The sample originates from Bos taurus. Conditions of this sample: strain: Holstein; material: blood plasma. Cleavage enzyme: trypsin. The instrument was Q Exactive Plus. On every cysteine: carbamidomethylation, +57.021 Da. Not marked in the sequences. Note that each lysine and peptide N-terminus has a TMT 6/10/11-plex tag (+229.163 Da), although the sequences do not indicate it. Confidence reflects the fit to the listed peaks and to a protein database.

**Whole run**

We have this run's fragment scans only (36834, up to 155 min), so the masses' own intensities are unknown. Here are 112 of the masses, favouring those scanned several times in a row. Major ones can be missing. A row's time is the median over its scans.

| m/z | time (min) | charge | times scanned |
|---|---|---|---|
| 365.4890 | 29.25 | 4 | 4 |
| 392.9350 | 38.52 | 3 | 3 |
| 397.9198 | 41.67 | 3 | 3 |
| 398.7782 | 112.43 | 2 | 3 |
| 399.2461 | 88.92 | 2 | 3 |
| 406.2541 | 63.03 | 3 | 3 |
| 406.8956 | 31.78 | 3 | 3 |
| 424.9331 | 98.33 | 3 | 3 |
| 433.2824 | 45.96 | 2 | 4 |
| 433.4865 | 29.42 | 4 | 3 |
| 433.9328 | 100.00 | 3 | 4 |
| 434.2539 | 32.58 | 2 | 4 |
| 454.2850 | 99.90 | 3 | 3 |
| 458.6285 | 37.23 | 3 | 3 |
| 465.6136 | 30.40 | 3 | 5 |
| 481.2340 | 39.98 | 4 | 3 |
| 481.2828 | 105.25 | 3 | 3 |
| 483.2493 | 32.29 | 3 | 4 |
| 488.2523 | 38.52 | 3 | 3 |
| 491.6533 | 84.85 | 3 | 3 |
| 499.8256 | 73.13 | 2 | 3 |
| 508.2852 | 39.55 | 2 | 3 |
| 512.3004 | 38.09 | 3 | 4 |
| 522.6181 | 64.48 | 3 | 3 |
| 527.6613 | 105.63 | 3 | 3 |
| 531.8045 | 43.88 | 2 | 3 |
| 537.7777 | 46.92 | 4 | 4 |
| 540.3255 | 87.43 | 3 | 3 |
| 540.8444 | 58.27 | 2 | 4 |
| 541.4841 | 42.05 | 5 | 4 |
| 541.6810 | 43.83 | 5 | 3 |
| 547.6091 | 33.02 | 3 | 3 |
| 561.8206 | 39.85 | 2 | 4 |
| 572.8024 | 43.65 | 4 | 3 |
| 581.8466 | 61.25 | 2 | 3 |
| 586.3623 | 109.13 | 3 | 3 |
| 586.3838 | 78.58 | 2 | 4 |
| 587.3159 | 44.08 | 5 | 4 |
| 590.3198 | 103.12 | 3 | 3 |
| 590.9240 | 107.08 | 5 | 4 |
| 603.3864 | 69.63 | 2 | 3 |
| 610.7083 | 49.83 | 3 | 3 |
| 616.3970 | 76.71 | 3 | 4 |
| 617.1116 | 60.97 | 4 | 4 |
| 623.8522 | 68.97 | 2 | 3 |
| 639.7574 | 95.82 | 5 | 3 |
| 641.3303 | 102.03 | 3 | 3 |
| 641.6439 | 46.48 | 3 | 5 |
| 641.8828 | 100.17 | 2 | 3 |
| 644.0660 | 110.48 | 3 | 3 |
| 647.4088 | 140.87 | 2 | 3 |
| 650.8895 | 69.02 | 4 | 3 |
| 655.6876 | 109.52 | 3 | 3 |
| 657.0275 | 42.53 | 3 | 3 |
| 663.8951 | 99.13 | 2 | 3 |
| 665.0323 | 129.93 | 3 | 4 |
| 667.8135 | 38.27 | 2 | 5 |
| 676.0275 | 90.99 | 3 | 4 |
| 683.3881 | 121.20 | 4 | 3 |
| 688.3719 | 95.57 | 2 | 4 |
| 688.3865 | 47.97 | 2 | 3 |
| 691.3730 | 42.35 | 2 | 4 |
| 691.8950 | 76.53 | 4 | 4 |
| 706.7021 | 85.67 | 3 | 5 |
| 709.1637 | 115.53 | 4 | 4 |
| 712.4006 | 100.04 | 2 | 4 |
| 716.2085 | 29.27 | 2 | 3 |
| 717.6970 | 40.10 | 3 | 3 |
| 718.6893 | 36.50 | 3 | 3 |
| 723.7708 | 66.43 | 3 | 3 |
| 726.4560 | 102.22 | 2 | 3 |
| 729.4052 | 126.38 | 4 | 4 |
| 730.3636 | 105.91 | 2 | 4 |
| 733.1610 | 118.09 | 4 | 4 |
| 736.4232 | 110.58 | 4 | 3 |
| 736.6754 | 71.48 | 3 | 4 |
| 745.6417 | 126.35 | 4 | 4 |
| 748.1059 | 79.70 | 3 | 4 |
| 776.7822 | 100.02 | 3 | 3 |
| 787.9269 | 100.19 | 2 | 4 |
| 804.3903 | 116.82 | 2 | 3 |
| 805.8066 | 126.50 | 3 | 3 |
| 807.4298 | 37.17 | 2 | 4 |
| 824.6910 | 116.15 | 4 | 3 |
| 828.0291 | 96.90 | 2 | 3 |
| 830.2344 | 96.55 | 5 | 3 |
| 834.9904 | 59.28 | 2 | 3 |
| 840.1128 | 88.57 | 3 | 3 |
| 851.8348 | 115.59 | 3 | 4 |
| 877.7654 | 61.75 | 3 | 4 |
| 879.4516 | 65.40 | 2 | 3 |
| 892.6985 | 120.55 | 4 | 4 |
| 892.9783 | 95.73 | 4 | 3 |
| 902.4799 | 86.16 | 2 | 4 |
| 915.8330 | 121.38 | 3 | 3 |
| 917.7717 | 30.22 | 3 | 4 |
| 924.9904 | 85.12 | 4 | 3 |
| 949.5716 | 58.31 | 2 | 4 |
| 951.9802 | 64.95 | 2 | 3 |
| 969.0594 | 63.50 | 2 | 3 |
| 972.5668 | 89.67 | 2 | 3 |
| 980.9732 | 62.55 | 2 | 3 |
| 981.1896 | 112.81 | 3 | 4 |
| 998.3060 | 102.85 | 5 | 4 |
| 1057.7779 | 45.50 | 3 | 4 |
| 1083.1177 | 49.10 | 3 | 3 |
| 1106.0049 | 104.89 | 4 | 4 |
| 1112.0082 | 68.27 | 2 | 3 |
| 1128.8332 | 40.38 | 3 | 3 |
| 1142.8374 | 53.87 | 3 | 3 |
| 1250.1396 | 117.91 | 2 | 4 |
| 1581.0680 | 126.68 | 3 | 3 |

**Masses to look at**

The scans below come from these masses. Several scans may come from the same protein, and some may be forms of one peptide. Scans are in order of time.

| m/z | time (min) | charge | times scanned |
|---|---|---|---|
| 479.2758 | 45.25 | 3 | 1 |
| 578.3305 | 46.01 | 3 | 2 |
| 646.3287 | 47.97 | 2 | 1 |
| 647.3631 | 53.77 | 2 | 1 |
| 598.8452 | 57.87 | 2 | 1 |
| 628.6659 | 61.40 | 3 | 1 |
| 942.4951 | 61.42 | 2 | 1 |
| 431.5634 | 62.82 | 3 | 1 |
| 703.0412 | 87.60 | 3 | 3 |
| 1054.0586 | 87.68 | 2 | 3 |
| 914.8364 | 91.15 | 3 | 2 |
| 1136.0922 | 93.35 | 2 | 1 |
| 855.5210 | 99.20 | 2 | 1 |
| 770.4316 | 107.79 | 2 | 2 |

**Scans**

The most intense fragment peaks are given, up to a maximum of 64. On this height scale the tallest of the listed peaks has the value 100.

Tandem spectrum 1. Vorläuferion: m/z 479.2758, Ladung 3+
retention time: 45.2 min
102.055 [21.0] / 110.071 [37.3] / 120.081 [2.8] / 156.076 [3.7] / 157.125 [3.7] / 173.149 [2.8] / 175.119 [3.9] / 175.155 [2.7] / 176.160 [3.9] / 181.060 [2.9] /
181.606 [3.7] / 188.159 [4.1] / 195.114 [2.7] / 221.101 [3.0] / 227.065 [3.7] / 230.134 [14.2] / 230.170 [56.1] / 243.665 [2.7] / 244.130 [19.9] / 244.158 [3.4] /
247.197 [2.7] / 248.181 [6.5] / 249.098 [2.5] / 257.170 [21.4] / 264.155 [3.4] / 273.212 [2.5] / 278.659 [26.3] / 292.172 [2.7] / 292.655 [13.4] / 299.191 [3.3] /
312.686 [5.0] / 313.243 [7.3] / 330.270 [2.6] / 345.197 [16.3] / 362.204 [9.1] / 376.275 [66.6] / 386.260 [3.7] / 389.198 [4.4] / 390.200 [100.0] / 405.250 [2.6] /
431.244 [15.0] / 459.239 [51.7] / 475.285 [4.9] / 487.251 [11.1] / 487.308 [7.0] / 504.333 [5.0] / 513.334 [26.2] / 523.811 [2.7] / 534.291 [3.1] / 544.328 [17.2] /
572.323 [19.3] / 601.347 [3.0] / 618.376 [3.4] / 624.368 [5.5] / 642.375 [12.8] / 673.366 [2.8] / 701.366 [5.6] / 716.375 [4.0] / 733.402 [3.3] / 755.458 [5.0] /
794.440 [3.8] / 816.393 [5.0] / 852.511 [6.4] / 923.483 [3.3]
Best hit: CPPPLEHK [high]
Assigned peaks: 376.28 = y1 +K; 513.33 = y2 +H; 257.17 = y2++; 642.38 = y3 +E; 755.46 = y4 +L; 852.51 = y5 +P; 475.29 = y6++ +P; 523.81 = y7++ +P; 390.20 = b1 +C; 487.25 = b2 +P; 794.44 = b5 +PPL; 923.48 = b6 +E; 624.37 = y3-H2O; 312.69 = y3-H2O++; 362.20 = a1; 195.11 = int(PP); 405.25 = int(PPPL); 534.29 = int(PPPLE); 102.06 = immonium E; 110.07 = immonium H; 230.17 = tag ion
Probably co-isolated: DNLEDNQK (3+, m/z 478.59): 459.24 = b2; 504.33 = y2; 572.32 = b3; 618.38 = y3; 701.37 = b4; 733.40 = y4; 816.39 = b5

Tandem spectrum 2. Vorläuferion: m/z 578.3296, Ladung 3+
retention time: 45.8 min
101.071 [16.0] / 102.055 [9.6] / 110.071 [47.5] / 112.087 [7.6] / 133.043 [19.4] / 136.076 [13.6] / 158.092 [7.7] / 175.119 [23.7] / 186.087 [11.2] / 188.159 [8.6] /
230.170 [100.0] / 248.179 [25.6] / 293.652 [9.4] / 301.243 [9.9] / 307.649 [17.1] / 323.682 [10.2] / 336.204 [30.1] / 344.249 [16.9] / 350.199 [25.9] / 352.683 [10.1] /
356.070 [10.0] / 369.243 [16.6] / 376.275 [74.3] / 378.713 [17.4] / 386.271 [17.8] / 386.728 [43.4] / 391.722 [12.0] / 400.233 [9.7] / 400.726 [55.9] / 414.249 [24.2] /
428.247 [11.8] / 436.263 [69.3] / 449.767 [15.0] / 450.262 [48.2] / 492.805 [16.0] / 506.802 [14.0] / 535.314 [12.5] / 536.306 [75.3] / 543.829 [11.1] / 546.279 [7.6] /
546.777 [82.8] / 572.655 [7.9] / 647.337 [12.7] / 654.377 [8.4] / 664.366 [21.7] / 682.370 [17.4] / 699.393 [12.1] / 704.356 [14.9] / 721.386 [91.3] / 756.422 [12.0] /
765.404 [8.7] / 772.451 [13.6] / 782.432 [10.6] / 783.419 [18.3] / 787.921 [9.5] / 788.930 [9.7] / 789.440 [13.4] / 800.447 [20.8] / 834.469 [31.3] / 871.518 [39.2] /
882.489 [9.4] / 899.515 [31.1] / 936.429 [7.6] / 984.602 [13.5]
Best hit: RPSETVIGQCK [high]
Assigned peaks: 376.28 = y1 +K; 536.31 = y2 +C; 664.37 = y3 +Q; 721.39 = y4 +G; 834.47 = y5 +I; 386.27 = b1 +R; 699.39 = b4 +PSE; 350.20 = b4++; 800.45 = b5 +T; 400.73 = b5++; 899.52 = b6 +V; 450.26 = b6++; 506.80 = b7++ +I; 535.31 = b8++ +G; 647.34 = y3-NH3; 704.36 = y4-NH3; 352.68 = y4-NH3++; 682.37 = b4-NH3; 782.43 = b5-H2O; 783.42 = b5-NH3; 391.72 = b5-H2O++; 882.49 = b6-NH3; 772.45 = a5; 871.52 = a6; 572.66 = parent-NH3+++; 158.09 = int(GQ-CO); 186.09 = int(GQ); 101.07 = immonium Q; 102.06 = immonium E; 112.09 = immonium R-NH3; 133.04 = immonium C(cam); 230.17 = tag ion

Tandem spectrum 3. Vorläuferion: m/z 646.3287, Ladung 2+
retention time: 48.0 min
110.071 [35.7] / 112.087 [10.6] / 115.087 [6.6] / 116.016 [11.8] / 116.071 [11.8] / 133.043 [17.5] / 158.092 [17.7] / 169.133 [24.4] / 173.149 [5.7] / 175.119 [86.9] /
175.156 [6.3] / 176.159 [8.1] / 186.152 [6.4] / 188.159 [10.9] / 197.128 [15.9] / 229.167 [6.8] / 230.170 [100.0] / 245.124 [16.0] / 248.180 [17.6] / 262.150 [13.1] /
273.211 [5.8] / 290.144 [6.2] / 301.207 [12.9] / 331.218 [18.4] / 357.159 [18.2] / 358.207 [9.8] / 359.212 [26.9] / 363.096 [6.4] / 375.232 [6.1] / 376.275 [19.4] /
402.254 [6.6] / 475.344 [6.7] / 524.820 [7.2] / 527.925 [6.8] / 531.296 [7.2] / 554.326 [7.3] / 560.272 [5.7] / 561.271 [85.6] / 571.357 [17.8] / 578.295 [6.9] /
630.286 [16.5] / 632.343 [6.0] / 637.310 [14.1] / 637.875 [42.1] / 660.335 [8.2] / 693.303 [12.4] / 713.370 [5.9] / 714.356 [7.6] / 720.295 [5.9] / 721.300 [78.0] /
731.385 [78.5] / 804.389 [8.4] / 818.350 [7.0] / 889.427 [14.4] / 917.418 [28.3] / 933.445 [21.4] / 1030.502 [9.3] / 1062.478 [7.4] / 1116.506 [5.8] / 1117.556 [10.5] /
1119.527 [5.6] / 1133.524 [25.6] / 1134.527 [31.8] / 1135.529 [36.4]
Best hit: ESDCPVLSR [high]
Assigned peaks: 175.12 = y1 +R; 262.15 = y2 +S; 375.23 = y3 +L; 571.36 = y5 +PV; 731.39 = y6 +C; 933.45 = y8 +SD; 359.21 = b1 +E; 561.27 = b3 +SD; 721.30 = b4 +C; 818.35 = b5 +P; 917.42 = b6 +V; 1030.50 = b7 +L; 1117.56 = b8 +S; 158.09 = y1-NH3; 245.12 = y2-NH3; 358.21 = y3-NH3; 554.33 = y5-NH3; 713.37 = y6-H2O; 714.36 = y6-NH3; 331.22 = a1; 693.30 = a4; 889.43 = a6; 169.13 = int(PV-CO); 197.13 = int(PV); 357.16 = int(CPV); 363.10 = int(SDC); 112.09 = immonium R-NH3; 133.04 = immonium C(cam); 230.17 = tag ion

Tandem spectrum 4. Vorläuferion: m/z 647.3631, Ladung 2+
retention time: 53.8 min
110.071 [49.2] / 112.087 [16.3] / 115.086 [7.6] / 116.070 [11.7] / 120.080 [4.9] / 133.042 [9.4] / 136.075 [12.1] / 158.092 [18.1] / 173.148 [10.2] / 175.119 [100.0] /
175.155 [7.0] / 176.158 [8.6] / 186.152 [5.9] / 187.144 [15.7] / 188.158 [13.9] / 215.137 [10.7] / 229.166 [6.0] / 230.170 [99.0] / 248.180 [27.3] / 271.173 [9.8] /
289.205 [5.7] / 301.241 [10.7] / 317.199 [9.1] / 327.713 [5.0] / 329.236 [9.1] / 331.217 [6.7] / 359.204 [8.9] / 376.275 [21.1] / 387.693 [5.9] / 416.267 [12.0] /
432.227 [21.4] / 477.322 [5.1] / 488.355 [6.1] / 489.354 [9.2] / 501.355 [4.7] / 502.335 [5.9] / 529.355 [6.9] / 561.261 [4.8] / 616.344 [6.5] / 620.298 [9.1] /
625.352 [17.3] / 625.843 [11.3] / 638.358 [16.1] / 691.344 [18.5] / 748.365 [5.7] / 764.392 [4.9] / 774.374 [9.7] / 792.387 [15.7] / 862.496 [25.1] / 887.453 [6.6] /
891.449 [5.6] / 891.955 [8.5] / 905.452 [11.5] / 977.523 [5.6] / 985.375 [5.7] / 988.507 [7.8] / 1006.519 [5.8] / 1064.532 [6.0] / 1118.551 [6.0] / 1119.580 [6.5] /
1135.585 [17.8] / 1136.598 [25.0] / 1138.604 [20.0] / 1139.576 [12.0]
Best hit: SDSTATLTIR [medium]
Assigned peaks: 175.12 = y1 +R; 502.34 = y4 +LTI; 862.50 = y8; 977.52 = y9 +D; 317.20 = b1 +S; 432.23 = b2 +D; 620.30 = b4 +ST; 691.34 = b5 +A; 792.39 = b6 +T; 1006.52 = b8 +LT; 158.09 = y1-NH3; 271.17 = y2-NH3; 774.37 = b6-H2O; 887.45 = b7-H2O; 988.51 = b8-H2O; 289.21 = a1; 764.39 = a6; 638.36 = parent-H2O++; 112.09 = immonium R-NH3; 230.17 = tag ion

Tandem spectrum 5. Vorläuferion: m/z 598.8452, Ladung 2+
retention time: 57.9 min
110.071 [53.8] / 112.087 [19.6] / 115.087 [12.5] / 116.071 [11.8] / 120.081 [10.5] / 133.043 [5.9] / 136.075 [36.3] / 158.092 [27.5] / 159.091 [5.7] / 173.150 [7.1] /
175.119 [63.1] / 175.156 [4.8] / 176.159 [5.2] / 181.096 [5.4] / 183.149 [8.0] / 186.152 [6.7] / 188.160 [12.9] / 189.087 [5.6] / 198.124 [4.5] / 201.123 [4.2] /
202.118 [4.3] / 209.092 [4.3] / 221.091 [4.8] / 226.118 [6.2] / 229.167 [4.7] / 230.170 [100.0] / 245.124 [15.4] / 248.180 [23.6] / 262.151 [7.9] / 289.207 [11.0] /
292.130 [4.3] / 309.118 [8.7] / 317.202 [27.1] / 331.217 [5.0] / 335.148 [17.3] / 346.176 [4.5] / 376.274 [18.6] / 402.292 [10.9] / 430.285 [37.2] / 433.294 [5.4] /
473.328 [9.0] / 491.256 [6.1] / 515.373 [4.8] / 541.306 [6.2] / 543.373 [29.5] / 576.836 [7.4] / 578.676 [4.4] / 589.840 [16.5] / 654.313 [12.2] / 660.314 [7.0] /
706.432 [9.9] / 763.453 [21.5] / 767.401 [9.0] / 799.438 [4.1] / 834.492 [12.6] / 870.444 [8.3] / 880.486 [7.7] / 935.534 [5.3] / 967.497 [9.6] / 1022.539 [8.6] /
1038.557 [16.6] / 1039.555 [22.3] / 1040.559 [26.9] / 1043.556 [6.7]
Best hit: SLIYGATSR [high]
Assigned peaks: 175.12 = y1 +R; 262.15 = y2 +S; 491.26 = y5 +GAT; 654.31 = y6 +Y; 767.40 = y7 +I; 880.49 = y8 +L; 317.20 = b1 +S; 430.29 = b2 +L; 543.37 = b3 +I; 706.43 = b4 +Y; 763.45 = b5 +G; 834.49 = b6 +A; 935.53 = b7 +T; 158.09 = y1-NH3; 245.12 = y2-NH3; 289.21 = a1; 402.29 = a2; 515.37 = a3; 589.84 = parent-H2O++; 189.09 = int(TS); 221.09 = int(YG); 292.13 = int(YGA); 112.09 = immonium R-NH3; 136.08 = immonium Y; 230.17 = tag ion

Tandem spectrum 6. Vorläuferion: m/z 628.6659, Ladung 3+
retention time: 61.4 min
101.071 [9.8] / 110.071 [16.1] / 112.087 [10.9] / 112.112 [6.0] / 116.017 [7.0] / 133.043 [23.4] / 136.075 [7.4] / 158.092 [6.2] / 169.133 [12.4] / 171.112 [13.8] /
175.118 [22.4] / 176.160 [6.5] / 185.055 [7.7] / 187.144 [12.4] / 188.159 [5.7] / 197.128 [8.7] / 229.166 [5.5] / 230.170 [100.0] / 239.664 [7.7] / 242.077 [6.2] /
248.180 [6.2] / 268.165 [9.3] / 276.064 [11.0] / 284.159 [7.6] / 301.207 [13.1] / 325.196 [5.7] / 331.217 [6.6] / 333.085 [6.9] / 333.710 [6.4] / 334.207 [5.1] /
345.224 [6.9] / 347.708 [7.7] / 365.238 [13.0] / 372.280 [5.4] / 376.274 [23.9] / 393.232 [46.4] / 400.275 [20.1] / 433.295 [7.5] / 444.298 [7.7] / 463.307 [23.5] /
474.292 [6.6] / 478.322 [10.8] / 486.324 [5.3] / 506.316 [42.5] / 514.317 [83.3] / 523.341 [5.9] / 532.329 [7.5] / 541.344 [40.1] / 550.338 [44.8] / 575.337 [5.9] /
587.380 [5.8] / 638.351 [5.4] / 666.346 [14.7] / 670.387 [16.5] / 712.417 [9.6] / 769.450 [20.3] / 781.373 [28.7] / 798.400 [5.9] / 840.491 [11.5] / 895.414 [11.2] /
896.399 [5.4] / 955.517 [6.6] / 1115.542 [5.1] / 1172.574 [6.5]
Best hit: AVNPTGCDAVEPVAVR [high]
Assigned peaks: 175.12 = y1 +R; 345.22 = y3 +AV; 541.34 = y5 +PV; 670.39 = y6 +E; 840.49 = y8 +AV; 955.52 = y9 +D; 1172.57 = y11 +GC; 301.21 = b1 +A; 400.28 = b2 +V; 514.32 = b3 +N; 712.42 = b5 +PT; 1115.54 = b9; 158.09 = y1-NH3; 372.28 = a2; 486.32 = a3; 268.17 = int(PVA); 333.09 = int(GCD); 112.09 = immonium R-NH3; 133.04 = immonium C(cam); 230.17 = tag ion

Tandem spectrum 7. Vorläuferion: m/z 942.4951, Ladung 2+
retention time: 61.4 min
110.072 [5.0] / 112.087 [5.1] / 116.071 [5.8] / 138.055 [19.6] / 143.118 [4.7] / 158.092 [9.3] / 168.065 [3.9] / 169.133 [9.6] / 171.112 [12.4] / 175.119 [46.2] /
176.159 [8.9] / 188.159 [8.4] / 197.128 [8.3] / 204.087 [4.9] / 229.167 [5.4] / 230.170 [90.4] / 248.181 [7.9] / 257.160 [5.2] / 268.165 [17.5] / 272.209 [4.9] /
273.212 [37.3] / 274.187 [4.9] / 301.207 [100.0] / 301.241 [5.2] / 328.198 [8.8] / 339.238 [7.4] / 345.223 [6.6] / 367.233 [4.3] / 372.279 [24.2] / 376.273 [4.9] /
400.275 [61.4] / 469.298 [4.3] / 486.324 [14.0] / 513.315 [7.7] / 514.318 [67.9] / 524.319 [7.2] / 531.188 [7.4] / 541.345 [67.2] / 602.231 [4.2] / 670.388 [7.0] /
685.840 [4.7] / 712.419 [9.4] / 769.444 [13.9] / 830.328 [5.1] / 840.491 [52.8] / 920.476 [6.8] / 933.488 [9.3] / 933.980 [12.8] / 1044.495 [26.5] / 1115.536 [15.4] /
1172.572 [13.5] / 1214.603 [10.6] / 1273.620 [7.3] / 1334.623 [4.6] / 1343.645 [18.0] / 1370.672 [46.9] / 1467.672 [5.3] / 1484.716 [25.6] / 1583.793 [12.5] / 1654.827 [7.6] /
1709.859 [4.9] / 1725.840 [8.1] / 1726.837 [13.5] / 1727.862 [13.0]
The same neutral mass as scan 6, at another charge and at about the same time. Recurring here: scan 6's b5, b9, y1, y3, y5, y6, y8 and y11.
Best hit: AVNPTGCDAVEPVAVR [high]
Assigned peaks: 175.12 = y1 +R; 274.19 = y2 +V; 345.22 = y3 +A; 541.35 = y5 +PV; 670.39 = y6 +E; 840.49 = y8 +AV; 1172.57 = y11 +GCD; 1273.62 = y12 +T; 1370.67 = y13 +P; 685.84 = y13++; 1484.72 = y14 +N; 1583.79 = y15 +V; 301.21 = b1 +A; 400.28 = b2 +V; 514.32 = b3 +N; 712.42 = b5 +PT; 769.44 = b6 +G; 1044.50 = b8 +CD; 1115.54 = b9 +A; 1214.60 = b10 +V; 1343.65 = b11 +E; 1709.86 = b15; 158.09 = y1-NH3; 257.16 = y2-NH3; 328.20 = y3-NH3; 524.32 = y5-NH3; 273.21 = a1; 372.28 = a2; 486.32 = a3; 933.49 = parent-H2O++; 933.98 = parent-NH3++; 143.12 = int(AV-CO); 169.13 = int(PV-CO); 171.11 = int(AV); 197.13 = int(PV); 268.17 = int(PVA); 367.23 = int(PVAV); 531.19 = int(PTGCD); 112.09 = immonium R-NH3; 230.17 = tag ion

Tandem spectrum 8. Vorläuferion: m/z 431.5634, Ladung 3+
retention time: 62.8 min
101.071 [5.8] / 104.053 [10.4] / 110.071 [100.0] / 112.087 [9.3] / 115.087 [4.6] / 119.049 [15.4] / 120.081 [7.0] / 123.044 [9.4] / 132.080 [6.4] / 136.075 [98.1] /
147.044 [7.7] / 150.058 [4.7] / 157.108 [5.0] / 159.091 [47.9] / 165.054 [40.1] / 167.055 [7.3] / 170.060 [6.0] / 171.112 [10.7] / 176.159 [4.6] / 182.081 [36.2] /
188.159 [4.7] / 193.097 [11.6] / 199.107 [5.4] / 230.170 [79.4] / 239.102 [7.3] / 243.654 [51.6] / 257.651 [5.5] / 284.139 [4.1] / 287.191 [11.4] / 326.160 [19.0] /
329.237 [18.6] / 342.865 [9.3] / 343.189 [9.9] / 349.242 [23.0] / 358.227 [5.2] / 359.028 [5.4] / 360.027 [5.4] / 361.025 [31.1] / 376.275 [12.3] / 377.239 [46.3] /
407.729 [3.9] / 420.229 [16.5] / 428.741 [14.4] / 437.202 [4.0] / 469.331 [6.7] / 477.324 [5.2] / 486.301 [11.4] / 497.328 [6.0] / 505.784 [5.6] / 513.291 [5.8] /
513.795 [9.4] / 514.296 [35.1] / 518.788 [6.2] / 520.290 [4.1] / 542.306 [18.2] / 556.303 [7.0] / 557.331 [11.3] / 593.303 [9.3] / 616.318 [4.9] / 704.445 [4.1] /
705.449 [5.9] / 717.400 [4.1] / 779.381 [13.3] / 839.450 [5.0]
Best hit: FHWRPTGY [high]
Assigned peaks: 182.08 = y1 +Y; 239.10 = y2 +G; 437.20 = y4 +PT; 593.30 = y5 +R; 779.38 = y6 +W; 377.24 = b1 +F; 514.30 = b2 +H; 257.65 = b2++; 428.74 = b4++ +WR; 556.30 = b7++ +PTG; 839.45 = b4-NH3; 420.23 = b4-NH3++; 518.79 = b6-H2O++; 349.24 = a1; 486.30 = a2; 171.11 = int(PT-CO); 199.11 = int(PT); 343.19 = int(WR); 110.07 = immonium H; 112.09 = immonium R-NH3; 120.08 = immonium F; 136.08 = immonium Y; 159.09 = immonium W; 230.17 = tag ion

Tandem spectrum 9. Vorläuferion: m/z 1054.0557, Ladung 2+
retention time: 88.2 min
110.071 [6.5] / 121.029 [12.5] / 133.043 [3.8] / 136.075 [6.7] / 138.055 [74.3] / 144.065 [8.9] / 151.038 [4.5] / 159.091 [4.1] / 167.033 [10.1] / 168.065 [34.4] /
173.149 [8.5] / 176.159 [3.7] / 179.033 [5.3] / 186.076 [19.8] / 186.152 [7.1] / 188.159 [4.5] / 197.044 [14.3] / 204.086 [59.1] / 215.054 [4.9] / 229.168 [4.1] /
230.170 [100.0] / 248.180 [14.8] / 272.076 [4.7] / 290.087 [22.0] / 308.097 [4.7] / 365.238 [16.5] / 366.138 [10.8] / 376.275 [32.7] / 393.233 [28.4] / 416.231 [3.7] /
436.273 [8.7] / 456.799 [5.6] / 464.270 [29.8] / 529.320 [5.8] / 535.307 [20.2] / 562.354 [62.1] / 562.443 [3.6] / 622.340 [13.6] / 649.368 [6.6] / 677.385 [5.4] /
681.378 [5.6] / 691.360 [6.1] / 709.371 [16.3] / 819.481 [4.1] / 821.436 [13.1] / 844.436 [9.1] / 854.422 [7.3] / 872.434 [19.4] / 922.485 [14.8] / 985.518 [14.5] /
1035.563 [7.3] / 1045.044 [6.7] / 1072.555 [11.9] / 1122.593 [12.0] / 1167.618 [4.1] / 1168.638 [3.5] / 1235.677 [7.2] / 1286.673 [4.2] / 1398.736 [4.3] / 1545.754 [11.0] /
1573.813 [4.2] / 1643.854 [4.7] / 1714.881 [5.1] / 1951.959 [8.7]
Best hit: YAASSYLSLTGSDWK [medium]
Assigned peaks: 376.28 = y1 +K; 562.35 = y2 +W; 677.39 = y3 +D; 821.44 = y5 +GS; 922.49 = y6 +T; 1035.56 = y7 +L; 1122.59 = y8 +S; 1235.68 = y9 +L; 1398.74 = y10 +Y; 1643.85 = y13 +ASS; 1714.88 = y14 +A; 393.23 = b1 +Y; 464.27 = b2 +A; 535.31 = b3 +A; 622.34 = b4 +S; 709.37 = b5 +S; 872.43 = b6 +Y; 985.52 = b7 +L; 1072.56 = b8 +S; 1286.67 = b10 +LT; 1545.75 = b13 +GSD; 691.36 = b5-H2O; 854.42 = b6-H2O; 1167.62 = b9-H2O; 365.24 = a1; 436.27 = a2; 681.38 = a5; 844.44 = a6; 1045.04 = parent-H2O++; 136.08 = immonium Y; 159.09 = immonium W; 230.17 = tag ion

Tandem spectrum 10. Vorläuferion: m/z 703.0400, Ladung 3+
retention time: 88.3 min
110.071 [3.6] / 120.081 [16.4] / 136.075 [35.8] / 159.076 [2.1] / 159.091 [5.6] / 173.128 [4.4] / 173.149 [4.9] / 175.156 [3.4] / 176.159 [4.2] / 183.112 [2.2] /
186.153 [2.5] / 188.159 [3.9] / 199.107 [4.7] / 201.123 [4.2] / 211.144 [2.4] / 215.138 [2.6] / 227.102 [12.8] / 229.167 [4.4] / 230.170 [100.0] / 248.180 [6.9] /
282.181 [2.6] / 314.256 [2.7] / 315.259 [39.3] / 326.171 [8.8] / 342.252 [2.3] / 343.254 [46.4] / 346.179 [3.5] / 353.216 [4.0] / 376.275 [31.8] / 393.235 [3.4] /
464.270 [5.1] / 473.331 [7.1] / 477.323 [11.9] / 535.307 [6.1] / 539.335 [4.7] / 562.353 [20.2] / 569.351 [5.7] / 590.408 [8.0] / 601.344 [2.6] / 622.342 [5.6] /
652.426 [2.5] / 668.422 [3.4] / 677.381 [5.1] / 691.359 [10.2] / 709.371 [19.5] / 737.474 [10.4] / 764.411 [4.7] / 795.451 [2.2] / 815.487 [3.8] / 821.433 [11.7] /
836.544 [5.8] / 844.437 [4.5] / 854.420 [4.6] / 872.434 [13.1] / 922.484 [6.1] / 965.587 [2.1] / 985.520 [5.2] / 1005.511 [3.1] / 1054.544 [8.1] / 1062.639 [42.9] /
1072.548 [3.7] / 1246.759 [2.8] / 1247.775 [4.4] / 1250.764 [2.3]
Best hit: YAASSYLSLTGSDWK [medium]
Assigned peaks: 376.28 = y1 +K; 562.35 = y2 +W; 677.38 = y3 +D; 764.41 = y4 +S; 821.43 = y5 +G; 922.48 = y6 +T; 393.24 = b1 +Y; 464.27 = b2 +A; 535.31 = b3 +A; 622.34 = b4 +S; 709.37 = b5 +S; 872.43 = b6 +Y; 985.52 = b7 +L; 1072.55 = b8 +S; 691.36 = b5-H2O; 854.42 = b6-H2O; 1054.54 = b8-H2O; 844.44 = a6; 136.08 = immonium Y; 159.09 = immonium W; 230.17 = tag ion

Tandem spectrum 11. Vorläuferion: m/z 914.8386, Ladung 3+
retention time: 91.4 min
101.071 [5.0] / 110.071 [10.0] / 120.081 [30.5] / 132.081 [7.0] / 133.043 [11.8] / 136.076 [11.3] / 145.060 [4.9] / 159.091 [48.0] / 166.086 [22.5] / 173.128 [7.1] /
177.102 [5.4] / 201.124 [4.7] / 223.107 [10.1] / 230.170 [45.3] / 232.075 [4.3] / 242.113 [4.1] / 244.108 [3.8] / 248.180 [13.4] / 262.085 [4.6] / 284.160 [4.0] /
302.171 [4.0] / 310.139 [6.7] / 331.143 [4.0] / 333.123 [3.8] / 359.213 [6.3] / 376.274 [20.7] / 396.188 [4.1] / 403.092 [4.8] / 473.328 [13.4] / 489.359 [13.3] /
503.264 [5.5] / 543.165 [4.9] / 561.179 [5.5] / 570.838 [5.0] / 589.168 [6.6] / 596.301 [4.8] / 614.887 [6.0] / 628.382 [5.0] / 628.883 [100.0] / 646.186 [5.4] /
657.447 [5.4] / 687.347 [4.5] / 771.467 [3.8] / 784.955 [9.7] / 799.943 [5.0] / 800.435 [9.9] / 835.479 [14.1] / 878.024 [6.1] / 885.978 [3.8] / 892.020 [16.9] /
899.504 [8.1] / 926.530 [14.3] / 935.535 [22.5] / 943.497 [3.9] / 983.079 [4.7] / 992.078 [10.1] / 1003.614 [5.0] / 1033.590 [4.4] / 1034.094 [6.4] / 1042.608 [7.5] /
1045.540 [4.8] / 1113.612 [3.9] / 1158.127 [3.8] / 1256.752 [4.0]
Best hit: ALEWVGGISSRGTTYYNPALK isolated at M+1 [low]
Assigned peaks: 376.27 = y1 +K; 489.36 = y2 +L; 657.45 = y4 +PA; 800.44 = y12++; 136.08 = immonium Y; 159.09 = immonium W; 230.17 = tag ion

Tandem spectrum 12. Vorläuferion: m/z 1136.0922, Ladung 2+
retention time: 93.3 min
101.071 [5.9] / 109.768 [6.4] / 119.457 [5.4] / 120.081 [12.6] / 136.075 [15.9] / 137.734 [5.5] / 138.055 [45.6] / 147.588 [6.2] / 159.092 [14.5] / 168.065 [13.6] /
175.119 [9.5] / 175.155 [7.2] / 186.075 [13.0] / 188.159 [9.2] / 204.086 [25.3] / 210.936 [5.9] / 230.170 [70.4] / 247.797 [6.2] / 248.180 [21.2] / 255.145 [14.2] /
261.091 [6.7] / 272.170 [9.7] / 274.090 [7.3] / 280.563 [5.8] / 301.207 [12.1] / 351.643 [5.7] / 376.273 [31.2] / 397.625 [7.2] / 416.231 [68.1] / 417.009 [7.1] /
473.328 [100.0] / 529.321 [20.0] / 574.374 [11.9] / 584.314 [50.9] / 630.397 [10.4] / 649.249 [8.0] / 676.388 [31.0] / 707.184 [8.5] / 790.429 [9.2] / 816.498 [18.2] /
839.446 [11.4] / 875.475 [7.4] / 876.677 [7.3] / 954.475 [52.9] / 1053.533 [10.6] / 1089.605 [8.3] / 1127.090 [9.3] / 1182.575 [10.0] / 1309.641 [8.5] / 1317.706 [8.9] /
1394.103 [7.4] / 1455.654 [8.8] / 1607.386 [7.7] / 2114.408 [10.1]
Best hit: ADLFYDVEASDLETPK [high]
Assigned peaks: 376.27 = y1 +K; 473.33 = y2 +P; 574.37 = y3 +T; 816.50 = y5 +LE; 1089.61 = y8 +ASD; 1317.71 = y10 +VE; 301.21 = b1 +A; 416.23 = b2 +D; 529.32 = b3 +L; 676.39 = b4 +F; 839.45 = b5 +Y; 954.48 = b6 +D; 1053.53 = b7 +V; 1182.58 = b8 +E; 1127.09 = parent-H2O++; 120.08 = immonium F; 136.08 = immonium Y; 230.17 = tag ion

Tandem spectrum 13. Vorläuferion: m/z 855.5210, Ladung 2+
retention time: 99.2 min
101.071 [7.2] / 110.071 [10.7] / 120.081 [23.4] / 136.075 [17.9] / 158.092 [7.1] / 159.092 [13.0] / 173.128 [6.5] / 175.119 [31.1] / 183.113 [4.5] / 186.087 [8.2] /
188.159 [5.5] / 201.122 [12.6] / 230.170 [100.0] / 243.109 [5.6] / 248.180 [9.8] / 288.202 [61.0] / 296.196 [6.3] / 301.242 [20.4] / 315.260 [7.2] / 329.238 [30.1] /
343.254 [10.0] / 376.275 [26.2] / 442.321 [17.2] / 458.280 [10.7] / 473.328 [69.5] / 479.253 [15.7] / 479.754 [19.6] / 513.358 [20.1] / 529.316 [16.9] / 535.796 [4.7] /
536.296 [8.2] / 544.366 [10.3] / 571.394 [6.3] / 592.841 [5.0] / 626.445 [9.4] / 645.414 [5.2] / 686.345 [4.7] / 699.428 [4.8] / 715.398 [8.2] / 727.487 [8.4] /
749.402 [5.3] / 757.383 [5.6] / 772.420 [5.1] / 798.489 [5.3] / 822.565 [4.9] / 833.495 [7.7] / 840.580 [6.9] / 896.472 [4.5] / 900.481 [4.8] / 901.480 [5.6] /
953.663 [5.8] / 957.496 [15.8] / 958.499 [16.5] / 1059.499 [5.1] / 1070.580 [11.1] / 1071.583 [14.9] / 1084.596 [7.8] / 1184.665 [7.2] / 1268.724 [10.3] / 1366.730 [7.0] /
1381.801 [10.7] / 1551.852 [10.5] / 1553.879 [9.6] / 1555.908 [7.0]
Best hit: VIAITLLAGPEDLR [high]
Assigned peaks: 175.12 = y1 +R; 288.20 = y2 +L; 686.35 = y6; 757.38 = y7 +A; 1084.60 = y10 +TLL; 1268.72 = y12 +AI; 1381.80 = y13 +I; 329.24 = b1 +V; 442.32 = b2 +I; 513.36 = b3 +A; 626.45 = b4 +I; 727.49 = b5 +T; 840.58 = b6 +L; 953.66 = b7 +L; 158.09 = y1-NH3; 822.57 = b6-H2O; 301.24 = a1; 230.17 = tag ion
Probably co-isolated: LGEYGFQNALIVR (2+, m/z 854.98): 529.32 = b3; 571.39 = y5; 749.40 = b5; 896.47 = b6

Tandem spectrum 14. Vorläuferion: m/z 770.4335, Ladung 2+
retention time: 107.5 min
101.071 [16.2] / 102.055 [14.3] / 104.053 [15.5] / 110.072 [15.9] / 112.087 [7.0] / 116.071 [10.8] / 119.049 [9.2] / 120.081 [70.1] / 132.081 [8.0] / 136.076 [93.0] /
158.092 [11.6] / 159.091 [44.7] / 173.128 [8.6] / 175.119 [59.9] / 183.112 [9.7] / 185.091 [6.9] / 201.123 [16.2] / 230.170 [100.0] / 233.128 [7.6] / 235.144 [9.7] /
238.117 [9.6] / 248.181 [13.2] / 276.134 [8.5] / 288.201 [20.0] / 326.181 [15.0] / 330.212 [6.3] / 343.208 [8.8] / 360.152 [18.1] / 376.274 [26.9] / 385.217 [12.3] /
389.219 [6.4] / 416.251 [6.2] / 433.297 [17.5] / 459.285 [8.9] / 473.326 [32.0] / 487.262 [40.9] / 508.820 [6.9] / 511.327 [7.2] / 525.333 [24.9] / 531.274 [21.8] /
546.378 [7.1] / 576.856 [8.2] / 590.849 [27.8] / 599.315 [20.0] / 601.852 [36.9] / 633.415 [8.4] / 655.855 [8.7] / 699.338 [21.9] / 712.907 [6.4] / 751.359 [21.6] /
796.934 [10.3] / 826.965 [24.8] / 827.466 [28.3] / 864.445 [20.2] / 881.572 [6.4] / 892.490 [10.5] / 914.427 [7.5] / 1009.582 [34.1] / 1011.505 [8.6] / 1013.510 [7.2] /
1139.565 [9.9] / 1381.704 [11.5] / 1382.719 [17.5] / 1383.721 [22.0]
Best hit: WDGYLFQLLR [high]
Assigned peaks: 175.12 = y1 +R; 288.20 = y2 +L; 1009.58 = y8; 416.25 = b1 +W; 531.27 = b2 +D; 751.36 = b4 +GY; 864.45 = b5 +L; 1011.51 = b6 +F; 1139.57 = b7 +Q; 158.09 = y1-NH3; 389.22 = int(LFQ); 101.07 = immonium Q; 112.09 = immonium R-NH3; 120.08 = immonium F; 136.08 = immonium Y; 159.09 = immonium W; 230.17 = tag ion

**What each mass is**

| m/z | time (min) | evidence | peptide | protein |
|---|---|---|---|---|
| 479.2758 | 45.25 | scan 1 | CPPPLEHK | BTHRG |
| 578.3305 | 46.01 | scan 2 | RPSETVIGQCK | BTHRG |
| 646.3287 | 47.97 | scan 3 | ESDCPVLSR | BTHRG |
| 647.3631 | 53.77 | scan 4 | SDSTATLTIR (uncertain) | - |
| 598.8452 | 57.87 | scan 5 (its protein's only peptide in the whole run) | SLIYGATSR | Ig lamda chain variable region (A0A6B9SBR2) (rests on one peptide) |
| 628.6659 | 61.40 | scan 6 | AVNPTGCDAVEPVAVR | BTHRG |
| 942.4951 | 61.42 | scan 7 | AVNPTGCDAVEPVAVR | BTHRG |
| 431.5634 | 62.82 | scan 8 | FHWRPTGY | a variant or close relative of BTHRG |
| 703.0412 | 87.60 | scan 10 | YAASSYLSLTGSDWK (uncertain) | - |
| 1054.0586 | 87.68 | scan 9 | YAASSYLSLTGSDWK (uncertain) | - |
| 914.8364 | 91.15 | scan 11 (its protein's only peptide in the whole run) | ALEWVGGISSRGTTYYNPALK isolated at M+1 (only a guess) | Ig heavy chain variable region (A0A6B9SBD0), if the peptide is right (rests on one peptide) |
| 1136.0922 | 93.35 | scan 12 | ADLFYDVEASDLETPK | BTHRG |
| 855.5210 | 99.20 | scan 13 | VIAITLLAGPEDLR | BTHRG |
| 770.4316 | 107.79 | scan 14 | WDGYLFQLLR | BTHRG |

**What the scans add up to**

- Scans 1, 2, 3, 6, 7, 8, 12, 13 and 14: 8 peptides of Histidine-rich glycoprotein (BTHRG, Q9BGU1) or of its close relatives.